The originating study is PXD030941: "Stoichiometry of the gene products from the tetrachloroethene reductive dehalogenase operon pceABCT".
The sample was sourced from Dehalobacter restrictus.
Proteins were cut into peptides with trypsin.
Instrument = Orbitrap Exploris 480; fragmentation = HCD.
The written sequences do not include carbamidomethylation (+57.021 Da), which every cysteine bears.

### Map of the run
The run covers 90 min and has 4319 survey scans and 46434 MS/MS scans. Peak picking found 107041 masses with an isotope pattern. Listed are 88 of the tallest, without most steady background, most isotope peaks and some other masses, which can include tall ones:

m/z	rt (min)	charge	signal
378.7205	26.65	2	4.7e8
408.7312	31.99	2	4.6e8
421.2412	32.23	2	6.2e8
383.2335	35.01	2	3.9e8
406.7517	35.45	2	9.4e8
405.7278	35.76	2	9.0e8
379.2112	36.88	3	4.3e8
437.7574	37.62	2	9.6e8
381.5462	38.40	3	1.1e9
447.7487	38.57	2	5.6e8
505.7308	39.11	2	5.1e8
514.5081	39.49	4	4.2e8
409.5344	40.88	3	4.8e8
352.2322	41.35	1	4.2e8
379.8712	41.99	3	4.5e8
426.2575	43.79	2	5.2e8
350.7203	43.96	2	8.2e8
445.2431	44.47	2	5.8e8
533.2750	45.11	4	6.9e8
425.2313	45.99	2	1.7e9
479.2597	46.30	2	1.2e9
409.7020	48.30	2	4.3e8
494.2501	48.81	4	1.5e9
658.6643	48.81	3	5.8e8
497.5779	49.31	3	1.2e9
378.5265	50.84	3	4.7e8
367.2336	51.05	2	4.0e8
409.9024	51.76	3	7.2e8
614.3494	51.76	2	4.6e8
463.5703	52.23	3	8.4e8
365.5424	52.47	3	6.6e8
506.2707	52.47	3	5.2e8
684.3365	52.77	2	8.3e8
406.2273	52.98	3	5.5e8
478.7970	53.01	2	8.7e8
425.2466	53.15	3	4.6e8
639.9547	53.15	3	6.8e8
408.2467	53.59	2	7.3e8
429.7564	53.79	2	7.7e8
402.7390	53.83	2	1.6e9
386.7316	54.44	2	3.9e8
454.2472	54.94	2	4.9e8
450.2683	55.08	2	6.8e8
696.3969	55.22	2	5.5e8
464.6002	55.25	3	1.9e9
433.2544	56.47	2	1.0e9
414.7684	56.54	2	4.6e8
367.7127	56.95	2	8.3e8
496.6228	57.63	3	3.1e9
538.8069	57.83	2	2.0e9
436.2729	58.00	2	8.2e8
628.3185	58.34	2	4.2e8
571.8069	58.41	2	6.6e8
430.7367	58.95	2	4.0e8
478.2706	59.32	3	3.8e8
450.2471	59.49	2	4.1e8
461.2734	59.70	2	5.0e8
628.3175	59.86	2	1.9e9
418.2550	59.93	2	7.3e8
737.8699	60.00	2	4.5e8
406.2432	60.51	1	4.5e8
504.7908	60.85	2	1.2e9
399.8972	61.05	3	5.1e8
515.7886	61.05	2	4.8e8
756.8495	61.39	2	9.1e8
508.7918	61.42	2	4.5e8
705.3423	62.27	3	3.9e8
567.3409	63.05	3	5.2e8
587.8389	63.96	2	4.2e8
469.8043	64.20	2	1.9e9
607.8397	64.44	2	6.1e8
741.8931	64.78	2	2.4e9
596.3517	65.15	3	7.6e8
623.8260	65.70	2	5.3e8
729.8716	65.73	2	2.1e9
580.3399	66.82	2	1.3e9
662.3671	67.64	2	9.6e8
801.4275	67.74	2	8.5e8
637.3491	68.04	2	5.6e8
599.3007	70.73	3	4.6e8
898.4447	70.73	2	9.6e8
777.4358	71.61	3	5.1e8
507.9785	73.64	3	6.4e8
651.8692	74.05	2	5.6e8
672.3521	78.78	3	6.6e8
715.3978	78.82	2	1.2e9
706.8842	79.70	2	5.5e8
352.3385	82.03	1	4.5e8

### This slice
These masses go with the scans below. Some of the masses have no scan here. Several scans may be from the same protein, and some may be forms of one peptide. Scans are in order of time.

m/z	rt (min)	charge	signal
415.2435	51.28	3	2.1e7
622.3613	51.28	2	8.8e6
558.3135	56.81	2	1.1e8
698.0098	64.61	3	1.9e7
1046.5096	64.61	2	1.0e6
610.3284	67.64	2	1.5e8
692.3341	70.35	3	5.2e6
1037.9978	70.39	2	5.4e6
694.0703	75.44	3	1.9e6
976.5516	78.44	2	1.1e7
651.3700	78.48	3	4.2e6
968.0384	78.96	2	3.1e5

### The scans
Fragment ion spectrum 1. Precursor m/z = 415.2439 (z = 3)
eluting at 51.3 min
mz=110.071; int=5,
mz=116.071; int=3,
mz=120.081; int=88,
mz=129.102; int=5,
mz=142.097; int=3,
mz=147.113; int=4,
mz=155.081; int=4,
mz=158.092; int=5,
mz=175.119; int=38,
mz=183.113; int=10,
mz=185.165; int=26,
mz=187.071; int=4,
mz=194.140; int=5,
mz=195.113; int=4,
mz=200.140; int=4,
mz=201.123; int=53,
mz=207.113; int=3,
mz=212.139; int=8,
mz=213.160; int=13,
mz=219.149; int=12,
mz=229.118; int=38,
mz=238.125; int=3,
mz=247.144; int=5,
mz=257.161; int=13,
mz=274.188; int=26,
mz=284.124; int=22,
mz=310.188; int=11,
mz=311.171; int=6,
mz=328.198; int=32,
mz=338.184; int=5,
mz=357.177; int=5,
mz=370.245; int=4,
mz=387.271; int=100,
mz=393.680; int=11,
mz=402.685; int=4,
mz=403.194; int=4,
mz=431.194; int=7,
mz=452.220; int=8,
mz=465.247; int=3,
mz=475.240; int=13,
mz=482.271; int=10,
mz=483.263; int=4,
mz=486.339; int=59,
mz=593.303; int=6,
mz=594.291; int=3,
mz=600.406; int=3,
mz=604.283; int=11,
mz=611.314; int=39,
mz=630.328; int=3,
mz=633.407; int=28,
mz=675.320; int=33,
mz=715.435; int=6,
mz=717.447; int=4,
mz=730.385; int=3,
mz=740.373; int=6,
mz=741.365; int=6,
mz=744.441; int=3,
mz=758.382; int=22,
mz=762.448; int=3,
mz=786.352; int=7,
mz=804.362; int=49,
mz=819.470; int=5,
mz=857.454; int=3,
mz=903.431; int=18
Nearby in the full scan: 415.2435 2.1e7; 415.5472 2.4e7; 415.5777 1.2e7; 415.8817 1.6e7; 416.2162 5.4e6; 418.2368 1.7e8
Fragment matches:
y1: 175.119
y2: 274.188
y3: 387.271
y3^2: 194.140
y4: 486.339
y5: 633.407
y6: 762.448
y7: 819.470
b2: 200.140
b3: 328.198
b5: 482.271
b6: 611.314
b7: 758.382
b8: 857.454
y1-NH3: 158.092
y2-NH3: 257.161
y3-NH3: 370.245
y6-H2O: 744.441
b2-NH3: 183.113
b3-H2O: 310.188
b3-NH3: 311.171
b5-NH3: 465.247
b6-H2O: 593.303
b6-NH3: 594.291
b7-H2O: 740.373
a7: 730.385
int(PG): 155.081
int(VI-CO): 185.165
int(GE): 187.071
int(VI): 213.160
int(FV-CO): 219.149
int(FV): 247.144
int(PGE): 284.124
int(PGEF): 431.194
immonium F: 120.081
Likeliest peptide: KAQPGEFVIVR 0.99
Protein: Sulfide/dihydroorotate dehydrogenase-like FAD/NAD-binding protein (GQ588_06905, A0A857DI46)
Likely interfering peptide: IDLVEAEHYR [z=3] - b2 229.118, y2 338.184, y3 475.240, y4 604.283, y5 675.320, y6 804.362, y7 903.431

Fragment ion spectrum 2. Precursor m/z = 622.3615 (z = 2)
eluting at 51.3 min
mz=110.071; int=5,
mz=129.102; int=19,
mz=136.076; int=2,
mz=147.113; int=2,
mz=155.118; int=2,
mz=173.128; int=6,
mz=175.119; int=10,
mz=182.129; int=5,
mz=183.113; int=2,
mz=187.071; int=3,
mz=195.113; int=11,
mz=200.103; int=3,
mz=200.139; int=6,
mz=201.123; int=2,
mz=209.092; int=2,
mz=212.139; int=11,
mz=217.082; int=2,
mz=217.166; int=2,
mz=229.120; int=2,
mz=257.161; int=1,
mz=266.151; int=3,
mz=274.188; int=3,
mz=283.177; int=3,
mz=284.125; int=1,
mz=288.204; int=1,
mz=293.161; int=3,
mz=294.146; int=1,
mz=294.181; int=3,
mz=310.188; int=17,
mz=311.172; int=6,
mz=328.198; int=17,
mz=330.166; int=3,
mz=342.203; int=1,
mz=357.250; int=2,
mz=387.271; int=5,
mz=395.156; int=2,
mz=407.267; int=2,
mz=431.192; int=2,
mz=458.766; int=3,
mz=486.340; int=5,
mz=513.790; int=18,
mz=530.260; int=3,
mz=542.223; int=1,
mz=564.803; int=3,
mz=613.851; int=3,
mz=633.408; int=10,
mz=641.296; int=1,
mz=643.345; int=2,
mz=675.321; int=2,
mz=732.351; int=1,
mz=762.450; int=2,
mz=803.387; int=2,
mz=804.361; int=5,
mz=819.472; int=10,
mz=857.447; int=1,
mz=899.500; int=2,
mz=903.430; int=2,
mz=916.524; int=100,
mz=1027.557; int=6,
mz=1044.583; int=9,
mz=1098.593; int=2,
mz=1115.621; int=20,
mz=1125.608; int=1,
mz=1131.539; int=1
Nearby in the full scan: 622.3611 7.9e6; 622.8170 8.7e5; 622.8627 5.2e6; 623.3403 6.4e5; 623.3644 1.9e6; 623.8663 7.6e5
The same neutral mass as scan 1, at another charge and at about the same time. Shared peaks include that scan's b8, y1, y2, y3, y4, y5, y6 and y7.
Fragment matches:
y1: 175.119
y2: 274.188
y3: 387.271
y4: 486.340
y5: 633.408
y6: 762.450
y7: 819.472
y8: 916.524
y8^2: 458.766
y9: 1044.583
y10: 1115.621
b2: 200.139
b3: 328.198
b8: 857.447
y2-NH3: 257.161
y8-NH3: 899.500
y9-NH3: 1027.557
y9-H2O^2: 513.790
y10-NH3: 1098.593
b2-H2O: 182.129
b2-NH3: 183.113
b3-H2O: 310.188
b3-NH3: 311.172
p-NH3^2: 613.851
int(GE): 187.071
int(AQ): 200.103
int(PGE): 284.125
int(PGEF): 431.192
int(PGEFV): 530.260
int(PGEFVI): 643.345
Likeliest peptide: KAQPGEFVIVR 0.99
Protein: Sulfide/dihydroorotate dehydrogenase-like FAD/NAD-binding protein (GQ588_06905, A0A857DI46)
Likely interfering peptide: IDLVEAEHYR [z=2] - b2 229.120, b3 342.203, y5 675.321, y6 804.361, y7 903.430, y9 1131.539

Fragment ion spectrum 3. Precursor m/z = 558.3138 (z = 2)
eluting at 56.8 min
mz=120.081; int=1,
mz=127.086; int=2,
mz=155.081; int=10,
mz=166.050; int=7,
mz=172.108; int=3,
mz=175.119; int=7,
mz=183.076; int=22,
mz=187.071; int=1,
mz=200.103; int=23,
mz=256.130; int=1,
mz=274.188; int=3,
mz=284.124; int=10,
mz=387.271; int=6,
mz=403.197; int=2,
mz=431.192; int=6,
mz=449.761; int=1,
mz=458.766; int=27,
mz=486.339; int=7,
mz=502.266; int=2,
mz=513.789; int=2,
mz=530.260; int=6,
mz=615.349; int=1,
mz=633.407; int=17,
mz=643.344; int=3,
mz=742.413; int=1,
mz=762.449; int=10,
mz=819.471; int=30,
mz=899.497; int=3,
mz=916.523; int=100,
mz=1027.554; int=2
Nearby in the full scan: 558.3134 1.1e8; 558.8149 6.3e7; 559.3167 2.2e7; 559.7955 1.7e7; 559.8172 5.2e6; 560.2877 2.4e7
Compared with scan 2, this peptide measures about 128.10 Da lighter. Shared peaks include scan 2's y2, y3, y4, y5, y6, y7, y8 and y8^2. Shifted by that mass: scan 2's b3 to 200.103 (b2 here).
Fragment matches:
y1: 175.119
y2: 274.188
y3: 387.271
y4: 486.339
y5: 633.407
y6: 762.449
y7: 819.471
y8: 916.523
y8^2: 458.766
b2: 200.103
y8-NH3: 899.497
y8-H2O^2: 449.761
y9-NH3: 1027.554
y9-H2O^2: 513.789
b2-NH3: 183.076
a2: 172.108
int(PG-CO): 127.086
int(PG): 155.081
int(GE): 187.071
int(PGE): 284.124
int(PGEF): 431.192
int(PGEFV): 530.260
int(PGEFVI): 643.344
immonium F: 120.081
Likeliest peptide: AQPGEFVIVR 0.99
Protein: Sulfide/dihydroorotate dehydrogenase-like FAD/NAD-binding protein (GQ588_06905, A0A857DI46)

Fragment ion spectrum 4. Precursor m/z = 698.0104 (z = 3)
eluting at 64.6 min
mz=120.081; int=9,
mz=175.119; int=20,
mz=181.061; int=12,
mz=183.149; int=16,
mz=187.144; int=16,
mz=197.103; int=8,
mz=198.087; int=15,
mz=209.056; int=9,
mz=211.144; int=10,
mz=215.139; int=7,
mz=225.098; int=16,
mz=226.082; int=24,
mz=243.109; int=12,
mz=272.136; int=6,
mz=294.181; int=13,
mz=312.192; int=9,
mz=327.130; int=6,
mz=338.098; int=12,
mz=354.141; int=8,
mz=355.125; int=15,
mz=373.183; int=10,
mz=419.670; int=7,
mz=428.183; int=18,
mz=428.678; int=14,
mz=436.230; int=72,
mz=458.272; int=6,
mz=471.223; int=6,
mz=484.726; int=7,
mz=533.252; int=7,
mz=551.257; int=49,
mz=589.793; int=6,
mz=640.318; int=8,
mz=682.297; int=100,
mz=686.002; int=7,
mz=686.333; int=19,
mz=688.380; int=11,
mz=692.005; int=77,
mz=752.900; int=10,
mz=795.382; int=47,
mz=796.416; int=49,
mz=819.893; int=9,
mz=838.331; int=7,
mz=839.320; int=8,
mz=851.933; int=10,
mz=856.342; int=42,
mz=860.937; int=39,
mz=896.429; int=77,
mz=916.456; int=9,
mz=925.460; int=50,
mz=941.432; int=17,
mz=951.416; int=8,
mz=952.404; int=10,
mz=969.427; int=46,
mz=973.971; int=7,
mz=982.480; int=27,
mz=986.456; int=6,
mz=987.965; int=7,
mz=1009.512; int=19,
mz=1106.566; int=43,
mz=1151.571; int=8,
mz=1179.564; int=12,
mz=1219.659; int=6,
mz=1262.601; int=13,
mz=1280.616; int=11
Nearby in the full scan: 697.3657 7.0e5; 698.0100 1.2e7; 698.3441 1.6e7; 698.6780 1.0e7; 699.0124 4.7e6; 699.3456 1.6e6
Fragment matches:
y1: 175.119
y3: 436.230
y4: 551.257
y5: 682.297
y6: 795.382
y7: 896.429
y8: 1009.512
y9: 1106.566
y10: 1219.659
y11^2: 688.380
y12^2: 752.900
y13^2: 796.416
y14^2: 860.937
y15^2: 925.460
y16^2: 982.480
b2: 243.109
b8: 986.456
y2-NH3: 272.136
y4-H2O: 533.252
y14-H2O^2: 851.933
y15-H2O^2: 916.456
y16-NH3^2: 973.971
b2-H2O: 225.098
b2-NH3: 226.082
b3-H2O: 354.141
b3-NH3: 355.125
b7-NH3: 856.342
b7-H2O^2: 428.183
b7-NH3^2: 428.678
b8-NH3: 969.427
b8-H2O^2: 484.726
b10-NH3: 1179.564
b10-H2O^2: 589.793
b11-NH3: 1280.616
b11-H2O^2: 640.318
b14-H2O^2: 819.893
p-H2O^3: 692.005
int(IP-CO): 183.149
int(LT-CO): 187.144
int(IP): 211.144
int(LT): 215.139
int(PLT-H2O): 294.181
int(PLT): 312.192
int(SER): 373.183
immonium F: 120.081
Likeliest peptide: QNEESERIPLTIMDFNR 0.99
Protein: Sulfide/dihydroorotate dehydrogenase-like FAD/NAD-binding protein (GQ588_06905, A0A857DI46)

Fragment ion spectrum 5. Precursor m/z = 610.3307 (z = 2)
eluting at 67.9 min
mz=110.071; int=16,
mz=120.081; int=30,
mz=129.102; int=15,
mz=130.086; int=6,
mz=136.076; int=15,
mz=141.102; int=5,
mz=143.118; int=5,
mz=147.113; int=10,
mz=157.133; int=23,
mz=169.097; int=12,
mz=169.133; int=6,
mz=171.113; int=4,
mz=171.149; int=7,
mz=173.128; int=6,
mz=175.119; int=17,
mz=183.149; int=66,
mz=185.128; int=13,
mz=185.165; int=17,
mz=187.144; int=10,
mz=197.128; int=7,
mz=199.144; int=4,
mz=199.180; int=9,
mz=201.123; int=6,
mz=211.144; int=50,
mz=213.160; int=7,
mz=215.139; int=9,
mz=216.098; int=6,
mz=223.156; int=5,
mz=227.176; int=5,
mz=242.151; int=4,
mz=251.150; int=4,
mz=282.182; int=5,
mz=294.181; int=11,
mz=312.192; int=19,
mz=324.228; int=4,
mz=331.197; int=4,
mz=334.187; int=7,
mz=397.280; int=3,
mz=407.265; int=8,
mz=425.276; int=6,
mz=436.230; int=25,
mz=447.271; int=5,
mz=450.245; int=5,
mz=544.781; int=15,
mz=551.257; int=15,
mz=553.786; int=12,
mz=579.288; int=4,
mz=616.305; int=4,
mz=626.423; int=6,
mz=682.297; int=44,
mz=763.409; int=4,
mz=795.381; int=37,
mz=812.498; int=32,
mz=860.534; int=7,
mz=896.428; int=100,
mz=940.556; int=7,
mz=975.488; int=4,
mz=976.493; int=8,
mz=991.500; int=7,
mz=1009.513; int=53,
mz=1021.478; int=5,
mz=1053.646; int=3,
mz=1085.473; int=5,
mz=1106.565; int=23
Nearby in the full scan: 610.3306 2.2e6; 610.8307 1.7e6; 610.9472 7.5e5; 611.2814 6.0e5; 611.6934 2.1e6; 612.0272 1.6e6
Against scan 4, this peptide measures about 872.36 Da lighter. Shared peaks include scan 4's y1, y3, y4, y5, y6, y7, y8 and y9.
Fragment matches:
y1: 175.119
y3: 436.230
y4: 551.257
y5: 682.297
y6: 795.381
y7: 896.428
y8: 1009.513
y9: 1106.565
y9^2: 553.786
b2: 211.144
b3: 324.228
b4: 425.276
y8-H2O: 991.500
y9-H2O^2: 544.781
b4-H2O: 407.265
a2: 183.149
a4: 397.280
int(LT-CO): 187.144
int(LT-H2O): 197.128
int(LT): 215.139
int(PLT-H2O): 294.181
int(PLT): 312.192
immonium F: 120.081
Likeliest peptide: IPLTIMDFNR 0.99
Protein: Sulfide/dihydroorotate dehydrogenase-like FAD/NAD-binding protein (GQ588_06905, A0A857DI46)

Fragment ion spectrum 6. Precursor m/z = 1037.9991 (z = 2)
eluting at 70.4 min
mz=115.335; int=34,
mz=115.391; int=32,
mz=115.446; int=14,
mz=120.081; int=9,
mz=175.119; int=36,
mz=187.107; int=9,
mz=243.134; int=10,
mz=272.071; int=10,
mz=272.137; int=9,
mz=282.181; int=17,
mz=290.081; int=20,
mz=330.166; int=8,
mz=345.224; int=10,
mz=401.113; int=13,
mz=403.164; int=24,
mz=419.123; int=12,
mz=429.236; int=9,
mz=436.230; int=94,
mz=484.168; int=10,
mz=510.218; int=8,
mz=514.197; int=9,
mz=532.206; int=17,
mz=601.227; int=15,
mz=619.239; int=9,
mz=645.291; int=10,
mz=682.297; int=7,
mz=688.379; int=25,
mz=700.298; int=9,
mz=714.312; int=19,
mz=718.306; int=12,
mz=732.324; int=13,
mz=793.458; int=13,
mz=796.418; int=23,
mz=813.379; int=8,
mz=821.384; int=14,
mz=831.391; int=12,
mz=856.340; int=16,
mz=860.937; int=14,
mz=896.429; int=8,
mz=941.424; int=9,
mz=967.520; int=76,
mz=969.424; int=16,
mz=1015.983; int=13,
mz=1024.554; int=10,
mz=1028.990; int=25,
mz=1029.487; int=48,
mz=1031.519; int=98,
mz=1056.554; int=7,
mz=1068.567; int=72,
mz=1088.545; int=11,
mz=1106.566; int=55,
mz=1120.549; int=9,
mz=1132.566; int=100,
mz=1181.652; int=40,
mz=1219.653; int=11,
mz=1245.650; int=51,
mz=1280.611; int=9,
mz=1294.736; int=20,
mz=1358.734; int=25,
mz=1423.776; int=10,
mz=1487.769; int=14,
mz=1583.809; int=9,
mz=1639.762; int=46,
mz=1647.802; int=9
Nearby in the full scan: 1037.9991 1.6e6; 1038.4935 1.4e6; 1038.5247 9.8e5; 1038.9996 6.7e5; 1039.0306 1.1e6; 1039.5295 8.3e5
Relative to scan 4, this peptide measures about 17.03 Da lighter. Shared peaks include scan 4's y3, y5, y7, y9, y10, y11^2, y13^2 and y14^2. Moved by the same mass: scan 4's b8 to 969.424.
Fragment matches:
y1: 175.119
y3: 436.230
y5: 682.297
y7: 896.429
y9: 1106.566
y10: 1219.653
y11^2: 688.379
y13^2: 796.418
y14^2: 860.937
b4: 484.168
b7: 856.340
b8: 969.424
b11: 1280.611
b14: 1639.762
y2-NH3: 272.137
y11-NH3: 1358.734
y12-NH3: 1487.769
p-H2O^2: 1028.990
p-NH3^2: 1029.487
immonium F: 120.081
Likeliest peptide: [-17.0265]-QNEESERIPLTIMDFNR 0.99
Protein: Sulfide/dihydroorotate dehydrogenase-like FAD/NAD-binding protein (GQ588_06905, A0A857DI46)
Likely interfering peptide: VSIECELITPIAM[+15.9949]EEGLR [z=2] - b2 187.107, y3 345.224, b4 429.236, b6 718.306, y7 821.384, b7 831.391, y9 1031.519, y10 1132.566, y11 1245.650, y14 1647.802

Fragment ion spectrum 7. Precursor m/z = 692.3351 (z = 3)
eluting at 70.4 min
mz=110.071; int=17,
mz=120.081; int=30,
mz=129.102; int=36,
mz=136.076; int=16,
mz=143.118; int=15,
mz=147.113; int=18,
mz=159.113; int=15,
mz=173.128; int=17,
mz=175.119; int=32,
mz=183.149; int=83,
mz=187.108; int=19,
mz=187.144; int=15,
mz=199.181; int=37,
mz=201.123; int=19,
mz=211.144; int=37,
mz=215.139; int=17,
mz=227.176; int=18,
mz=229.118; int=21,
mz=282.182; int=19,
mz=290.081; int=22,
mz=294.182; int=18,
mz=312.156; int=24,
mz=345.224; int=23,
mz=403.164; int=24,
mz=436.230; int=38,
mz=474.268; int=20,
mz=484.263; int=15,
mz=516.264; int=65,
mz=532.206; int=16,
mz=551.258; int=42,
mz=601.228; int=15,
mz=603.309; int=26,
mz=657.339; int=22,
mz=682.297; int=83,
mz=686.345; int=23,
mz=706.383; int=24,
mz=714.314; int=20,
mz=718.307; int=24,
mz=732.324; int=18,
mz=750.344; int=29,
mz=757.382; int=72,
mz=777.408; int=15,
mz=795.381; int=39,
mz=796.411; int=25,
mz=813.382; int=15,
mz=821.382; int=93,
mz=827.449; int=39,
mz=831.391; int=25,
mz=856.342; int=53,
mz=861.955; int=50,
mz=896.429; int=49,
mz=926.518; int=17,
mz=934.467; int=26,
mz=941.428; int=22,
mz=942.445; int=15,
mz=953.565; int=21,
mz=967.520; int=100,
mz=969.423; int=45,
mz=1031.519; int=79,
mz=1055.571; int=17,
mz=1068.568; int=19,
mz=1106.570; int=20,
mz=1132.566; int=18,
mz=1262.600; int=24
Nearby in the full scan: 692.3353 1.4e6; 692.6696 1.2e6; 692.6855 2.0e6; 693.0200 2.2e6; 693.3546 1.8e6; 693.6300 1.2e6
Same neutral mass as scan 6, in a different charge state and at about the same time. Shared peaks include that scan's b7, b8, y1, y3, y5, y7, y9 and y13^2.
Fragment matches:
y1: 175.119
y3: 436.230
y4: 551.258
y5: 682.297
y6: 795.381
y7: 896.429
y9: 1106.570
y13^2: 796.411
b7: 856.342
b8: 969.423
b11-H2O: 1262.600
a8: 941.428
immonium F: 120.081
Likeliest peptide: [-17.0265]-QNEESERIPLTIMDFNR 0.99
Protein: Sulfide/dihydroorotate dehydrogenase-like FAD/NAD-binding protein (GQ588_06905, A0A857DI46)
Likely interfering peptide: VSIECELITPIAM[+15.9949]EEGLR [z=3] - b2 187.108, y3 345.224, y4 474.268, y5 603.309, b6 718.307, y6 750.344, y7 821.382, b7 831.391, y8 934.467, y9 1031.519, y10 1132.566

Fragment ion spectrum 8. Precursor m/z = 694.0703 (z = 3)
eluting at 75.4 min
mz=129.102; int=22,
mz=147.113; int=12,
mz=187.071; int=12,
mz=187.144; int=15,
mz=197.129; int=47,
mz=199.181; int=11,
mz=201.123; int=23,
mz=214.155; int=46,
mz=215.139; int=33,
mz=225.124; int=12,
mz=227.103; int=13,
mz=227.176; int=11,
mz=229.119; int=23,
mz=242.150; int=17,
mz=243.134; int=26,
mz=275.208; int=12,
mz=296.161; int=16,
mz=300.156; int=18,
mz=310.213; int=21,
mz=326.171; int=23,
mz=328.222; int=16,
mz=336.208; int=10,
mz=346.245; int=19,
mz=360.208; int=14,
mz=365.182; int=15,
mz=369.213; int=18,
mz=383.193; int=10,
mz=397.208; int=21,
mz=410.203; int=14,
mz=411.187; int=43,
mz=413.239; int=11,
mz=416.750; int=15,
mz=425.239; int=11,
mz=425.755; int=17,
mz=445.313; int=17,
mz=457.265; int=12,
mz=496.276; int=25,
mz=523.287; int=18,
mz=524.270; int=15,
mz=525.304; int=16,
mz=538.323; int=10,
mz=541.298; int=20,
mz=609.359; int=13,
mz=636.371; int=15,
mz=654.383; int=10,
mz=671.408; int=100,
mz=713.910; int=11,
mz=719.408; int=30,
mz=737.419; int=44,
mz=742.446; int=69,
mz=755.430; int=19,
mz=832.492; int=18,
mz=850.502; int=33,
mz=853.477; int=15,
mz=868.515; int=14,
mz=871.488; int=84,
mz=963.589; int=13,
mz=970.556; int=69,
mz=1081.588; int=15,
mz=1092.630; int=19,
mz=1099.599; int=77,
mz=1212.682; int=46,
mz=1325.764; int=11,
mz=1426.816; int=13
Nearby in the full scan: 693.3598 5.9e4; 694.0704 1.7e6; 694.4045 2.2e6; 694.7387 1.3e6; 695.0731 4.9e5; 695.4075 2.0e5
Fragment matches:
y1: 147.113
y2: 275.208
y3: 346.245
y4: 445.313
y6: 671.408
y6^2: 336.208
y7: 742.446
y8: 871.488
y9: 970.556
y10: 1099.599
y11: 1212.682
y12: 1325.764
y13: 1426.816
y13^2: 713.910
b2: 242.150
b5: 541.298
b6: 654.383
b7: 755.430
b8: 868.515
y1-H2O: 129.102
y8-H2O: 853.477
y10-H2O: 1081.588
b2-NH3: 225.124
b3-NH3: 296.161
b4-H2O: 410.203
b4-NH3: 411.187
b5-H2O: 523.287
b5-NH3: 524.270
b6-H2O: 636.371
b7-H2O: 737.419
b8-H2O: 850.502
b9-H2O: 963.589
b10-H2O: 1092.630
a2: 214.155
int(AD): 187.071
int(IT-CO): 187.144
int(IT-H2O): 197.129
int(II-CO): 199.181
int(DI-CO): 201.123
int(IT): 215.139
int(PE): 227.103
int(II): 227.176
int(DI): 229.119
int(LE): 243.134
int(LAD): 300.156
int(IIT-H2O): 310.213
int(PEV): 326.171
int(IIT): 328.222
int(VEAP): 397.208
int(LADI): 413.239
int(TLLE): 457.265
int(PEVAK): 525.304
Likeliest peptide: QLADIITLLEVEAPEVAKK 0.99
Protein: Sulfide/dihydroorotate dehydrogenase-like FAD/NAD-binding protein (GQ588_06905, A0A857DI46)

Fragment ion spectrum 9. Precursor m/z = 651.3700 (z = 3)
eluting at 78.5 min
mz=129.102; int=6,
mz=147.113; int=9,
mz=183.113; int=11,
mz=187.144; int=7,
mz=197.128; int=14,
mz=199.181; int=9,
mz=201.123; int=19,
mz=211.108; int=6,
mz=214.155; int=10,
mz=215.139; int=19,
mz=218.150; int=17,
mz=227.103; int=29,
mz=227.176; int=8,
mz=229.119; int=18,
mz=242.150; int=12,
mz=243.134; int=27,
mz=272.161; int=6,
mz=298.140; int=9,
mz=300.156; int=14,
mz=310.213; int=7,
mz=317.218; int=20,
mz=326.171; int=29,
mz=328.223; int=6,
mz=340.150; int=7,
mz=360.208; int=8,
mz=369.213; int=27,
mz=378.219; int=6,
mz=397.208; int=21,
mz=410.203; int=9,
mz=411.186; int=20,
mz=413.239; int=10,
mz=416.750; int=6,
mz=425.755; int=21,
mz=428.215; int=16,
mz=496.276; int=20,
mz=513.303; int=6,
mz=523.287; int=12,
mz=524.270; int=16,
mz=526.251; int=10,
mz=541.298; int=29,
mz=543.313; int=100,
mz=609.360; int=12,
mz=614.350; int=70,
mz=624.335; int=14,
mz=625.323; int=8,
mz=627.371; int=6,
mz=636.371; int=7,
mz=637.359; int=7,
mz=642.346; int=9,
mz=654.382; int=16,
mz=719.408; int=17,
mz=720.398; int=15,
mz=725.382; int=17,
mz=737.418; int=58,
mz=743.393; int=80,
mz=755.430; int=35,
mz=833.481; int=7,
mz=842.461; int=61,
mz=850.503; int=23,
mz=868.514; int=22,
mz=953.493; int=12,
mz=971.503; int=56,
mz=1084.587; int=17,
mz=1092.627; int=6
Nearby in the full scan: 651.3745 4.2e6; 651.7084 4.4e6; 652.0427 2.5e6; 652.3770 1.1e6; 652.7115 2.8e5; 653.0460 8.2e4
Against scan 8, the neutral mass is about 128.10 Da lighter. Recurring here: that scan's b2, b5, b6, b7, b8 and y1. Moved by the same mass, divided by the ion's charge: scan 8's y3 to 218.150 (y2 here), y4 to 317.218 (y3 here), y6 to 543.313 (y5 here), y6^2 to 272.161 (y5^2 here), y7 to 614.350 (y6 here).
Fragment matches:
y1: 147.113
y2: 218.150
y3: 317.218
y5: 543.313
y5^2: 272.161
y6: 614.350
y7: 743.393
y8: 842.461
y9: 971.503
y10: 1084.587
b2: 242.150
b4: 428.215
b5: 541.298
b6: 654.382
b7: 755.430
b8: 868.514
y1-H2O: 129.102
y2-NH3: 201.123
y7-H2O: 725.382
y9-H2O: 953.493
b4-H2O: 410.203
b4-NH3: 411.186
b5-H2O: 523.287
b5-NH3: 524.270
b6-H2O: 636.371
b6-NH3: 637.359
b7-H2O: 737.418
b8-H2O: 850.503
b10-H2O: 1092.627
a2: 214.155
a5: 513.303
int(IT-CO): 187.144
int(IT-H2O): 197.128
int(II-CO): 199.181
int(IT): 215.139
int(PE): 227.103
int(II): 227.176
int(DI): 229.119
int(LE): 243.134
int(EAP): 298.140
int(LAD): 300.156
int(IIT-H2O): 310.213
int(PEV): 326.171
int(IIT): 328.223
int(VEAP): 397.208
int(LADI): 413.239
Likeliest peptide: QLADIITLLEVEAPEVAK 0.99
Protein: Sulfide/dihydroorotate dehydrogenase-like FAD/NAD-binding protein (GQ588_06905, A0A857DI46)

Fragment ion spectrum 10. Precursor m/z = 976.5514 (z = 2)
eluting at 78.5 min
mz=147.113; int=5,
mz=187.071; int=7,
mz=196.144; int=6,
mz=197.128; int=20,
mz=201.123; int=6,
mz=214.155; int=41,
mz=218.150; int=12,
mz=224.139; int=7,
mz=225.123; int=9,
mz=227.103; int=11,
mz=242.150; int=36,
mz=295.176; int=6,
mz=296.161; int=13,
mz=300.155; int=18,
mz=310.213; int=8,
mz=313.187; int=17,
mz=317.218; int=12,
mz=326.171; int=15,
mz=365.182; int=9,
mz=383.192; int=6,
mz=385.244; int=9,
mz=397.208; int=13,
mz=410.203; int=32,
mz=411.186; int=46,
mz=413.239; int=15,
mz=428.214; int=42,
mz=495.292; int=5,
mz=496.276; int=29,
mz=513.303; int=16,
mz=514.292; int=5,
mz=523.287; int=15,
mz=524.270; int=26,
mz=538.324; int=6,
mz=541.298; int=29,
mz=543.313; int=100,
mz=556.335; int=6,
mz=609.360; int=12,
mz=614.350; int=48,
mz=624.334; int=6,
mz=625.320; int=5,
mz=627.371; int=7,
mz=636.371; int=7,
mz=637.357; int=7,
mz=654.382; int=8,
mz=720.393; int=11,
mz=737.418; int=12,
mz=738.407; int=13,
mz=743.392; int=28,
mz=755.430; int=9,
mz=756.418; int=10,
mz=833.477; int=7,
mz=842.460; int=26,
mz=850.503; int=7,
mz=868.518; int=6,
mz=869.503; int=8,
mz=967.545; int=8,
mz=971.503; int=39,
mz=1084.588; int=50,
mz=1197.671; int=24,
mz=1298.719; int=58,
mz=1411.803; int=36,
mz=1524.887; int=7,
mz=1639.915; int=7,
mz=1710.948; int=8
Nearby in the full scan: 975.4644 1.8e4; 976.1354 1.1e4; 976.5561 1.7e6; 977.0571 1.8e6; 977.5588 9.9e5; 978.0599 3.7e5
The same neutral mass as scan 9, at another charge and at about the same time. Shared peaks include that scan's y2, y3, y5, y6, y7, y8, y9 and y10.
Fragment matches:
y1: 147.113
y2: 218.150
y3: 317.218
y5: 543.313
y6: 614.350
y7: 743.392
y8: 842.460
y9: 971.503
y10: 1084.588
y11: 1197.671
y12: 1298.719
y13: 1411.803
y14: 1524.887
y15: 1639.915
y16: 1710.948
b2: 242.150
b3: 313.187
b4: 428.214
b5: 541.298
b6: 654.382
b7: 755.430
b8: 868.518
y2-NH3: 201.123
b2-H2O: 224.139
b2-NH3: 225.123
b3-H2O: 295.176
b3-NH3: 296.161
b4-H2O: 410.203
b4-NH3: 411.186
b5-H2O: 523.287
b5-NH3: 524.270
b6-H2O: 636.371
b6-NH3: 637.357
b7-H2O: 737.418
b7-NH3: 738.407
b8-H2O: 850.503
a2: 214.155
a5: 513.303
p-H2O^2: 967.545
int(AD): 187.071
int(PE): 227.103
int(LAD): 300.155
int(PEV): 326.171
int(VEAP): 397.208
int(LADI): 413.239
Likeliest peptide: QLADIITLLEVEAPEVAK 0.99
Protein: Sulfide/dihydroorotate dehydrogenase-like FAD/NAD-binding protein (GQ588_06905, A0A857DI46)

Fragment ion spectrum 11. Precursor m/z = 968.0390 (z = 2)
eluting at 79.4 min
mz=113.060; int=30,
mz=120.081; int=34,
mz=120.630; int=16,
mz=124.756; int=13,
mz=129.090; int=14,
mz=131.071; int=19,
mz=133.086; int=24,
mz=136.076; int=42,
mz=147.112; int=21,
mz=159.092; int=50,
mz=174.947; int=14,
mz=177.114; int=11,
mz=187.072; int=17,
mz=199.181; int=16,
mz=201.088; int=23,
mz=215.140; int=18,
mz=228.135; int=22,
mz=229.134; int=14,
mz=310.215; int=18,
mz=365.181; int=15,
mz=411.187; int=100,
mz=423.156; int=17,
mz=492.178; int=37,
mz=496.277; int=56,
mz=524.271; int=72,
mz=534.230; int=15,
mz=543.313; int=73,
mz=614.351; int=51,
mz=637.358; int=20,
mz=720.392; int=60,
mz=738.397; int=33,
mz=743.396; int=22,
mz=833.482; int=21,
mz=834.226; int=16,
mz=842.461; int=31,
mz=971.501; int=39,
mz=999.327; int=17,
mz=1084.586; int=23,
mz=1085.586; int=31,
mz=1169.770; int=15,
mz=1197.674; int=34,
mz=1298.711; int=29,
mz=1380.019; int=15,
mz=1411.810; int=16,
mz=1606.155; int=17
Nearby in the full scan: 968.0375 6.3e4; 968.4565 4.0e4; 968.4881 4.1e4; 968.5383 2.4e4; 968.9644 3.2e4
Compared with scan 9, the neutral mass is about 17.02 Da lighter. Recurring here: scan 9's y1, y5, y6, y7, y8, y9 and y10. Moved by the same mass: scan 9's b4 to 411.187, b5 to 524.271, b6 to 637.358, b7 to 738.397.
Fragment matches:
y1: 147.112
y5: 543.313
y6: 614.351
y7: 743.396
y8: 842.461
y9: 971.501
y10: 1084.586
y11: 1197.674
y12: 1298.711
y13: 1411.810
b4: 411.187
b5: 524.271
b6: 637.358
b7: 738.397
b7-H2O: 720.392
b8-H2O: 833.482
a5: 496.277
int(AD): 187.072
int(EA): 201.088
int(IT): 215.140
y10+i: 1085.586
Likeliest peptide: [-17.0265]-QLADIITLLEVEAPEVAK 0.99
Protein: Sulfide/dihydroorotate dehydrogenase-like FAD/NAD-binding protein (GQ588_06905, A0A857DI46)

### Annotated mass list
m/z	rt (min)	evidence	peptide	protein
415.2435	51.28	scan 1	KAQPGEFVIVR	Sulfide/dihydroorotate dehydrogenase-like FAD/NAD-binding protein (A0A857DI46)
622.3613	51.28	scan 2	KAQPGEFVIVR	Sulfide/dihydroorotate dehydrogenase-like FAD/NAD-binding protein (A0A857DI46)
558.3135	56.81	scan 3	AQPGEFVIVR	Sulfide/dihydroorotate dehydrogenase-like FAD/NAD-binding protein (A0A857DI46)
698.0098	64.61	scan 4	QNEESERIPLTIMDFNR	Sulfide/dihydroorotate dehydrogenase-like FAD/NAD-binding protein (A0A857DI46)
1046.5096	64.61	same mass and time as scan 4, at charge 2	QNEESERIPLTIMDFNR	Sulfide/dihydroorotate dehydrogenase-like FAD/NAD-binding protein (A0A857DI46)
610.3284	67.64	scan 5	IPLTIMDFNR	Sulfide/dihydroorotate dehydrogenase-like FAD/NAD-binding protein (A0A857DI46)
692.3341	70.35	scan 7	[-17.0265]-QNEESERIPLTIMDFNR	Sulfide/dihydroorotate dehydrogenase-like FAD/NAD-binding protein (A0A857DI46)
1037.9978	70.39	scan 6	[-17.0265]-QNEESERIPLTIMDFNR	Sulfide/dihydroorotate dehydrogenase-like FAD/NAD-binding protein (A0A857DI46)
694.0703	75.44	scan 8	QLADIITLLEVEAPEVAKK	Sulfide/dihydroorotate dehydrogenase-like FAD/NAD-binding protein (A0A857DI46)
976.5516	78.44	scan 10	QLADIITLLEVEAPEVAK	Sulfide/dihydroorotate dehydrogenase-like FAD/NAD-binding protein (A0A857DI46)
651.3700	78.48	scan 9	QLADIITLLEVEAPEVAK	Sulfide/dihydroorotate dehydrogenase-like FAD/NAD-binding protein (A0A857DI46)
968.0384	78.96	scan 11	[-17.0265]-QLADIITLLEVEAPEVAK	Sulfide/dihydroorotate dehydrogenase-like FAD/NAD-binding protein (A0A857DI46)

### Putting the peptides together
- Scans 1, 2, 3, 4, 5, 6, 7, 8, 9, 10 and 11: 6 peptides of Sulfide/dihydroorotate dehydrogenase-like FAD/NAD-binding protein (GQ588_06905, A0A857DI46). These scans cover residues 9-54 of its 280 residues.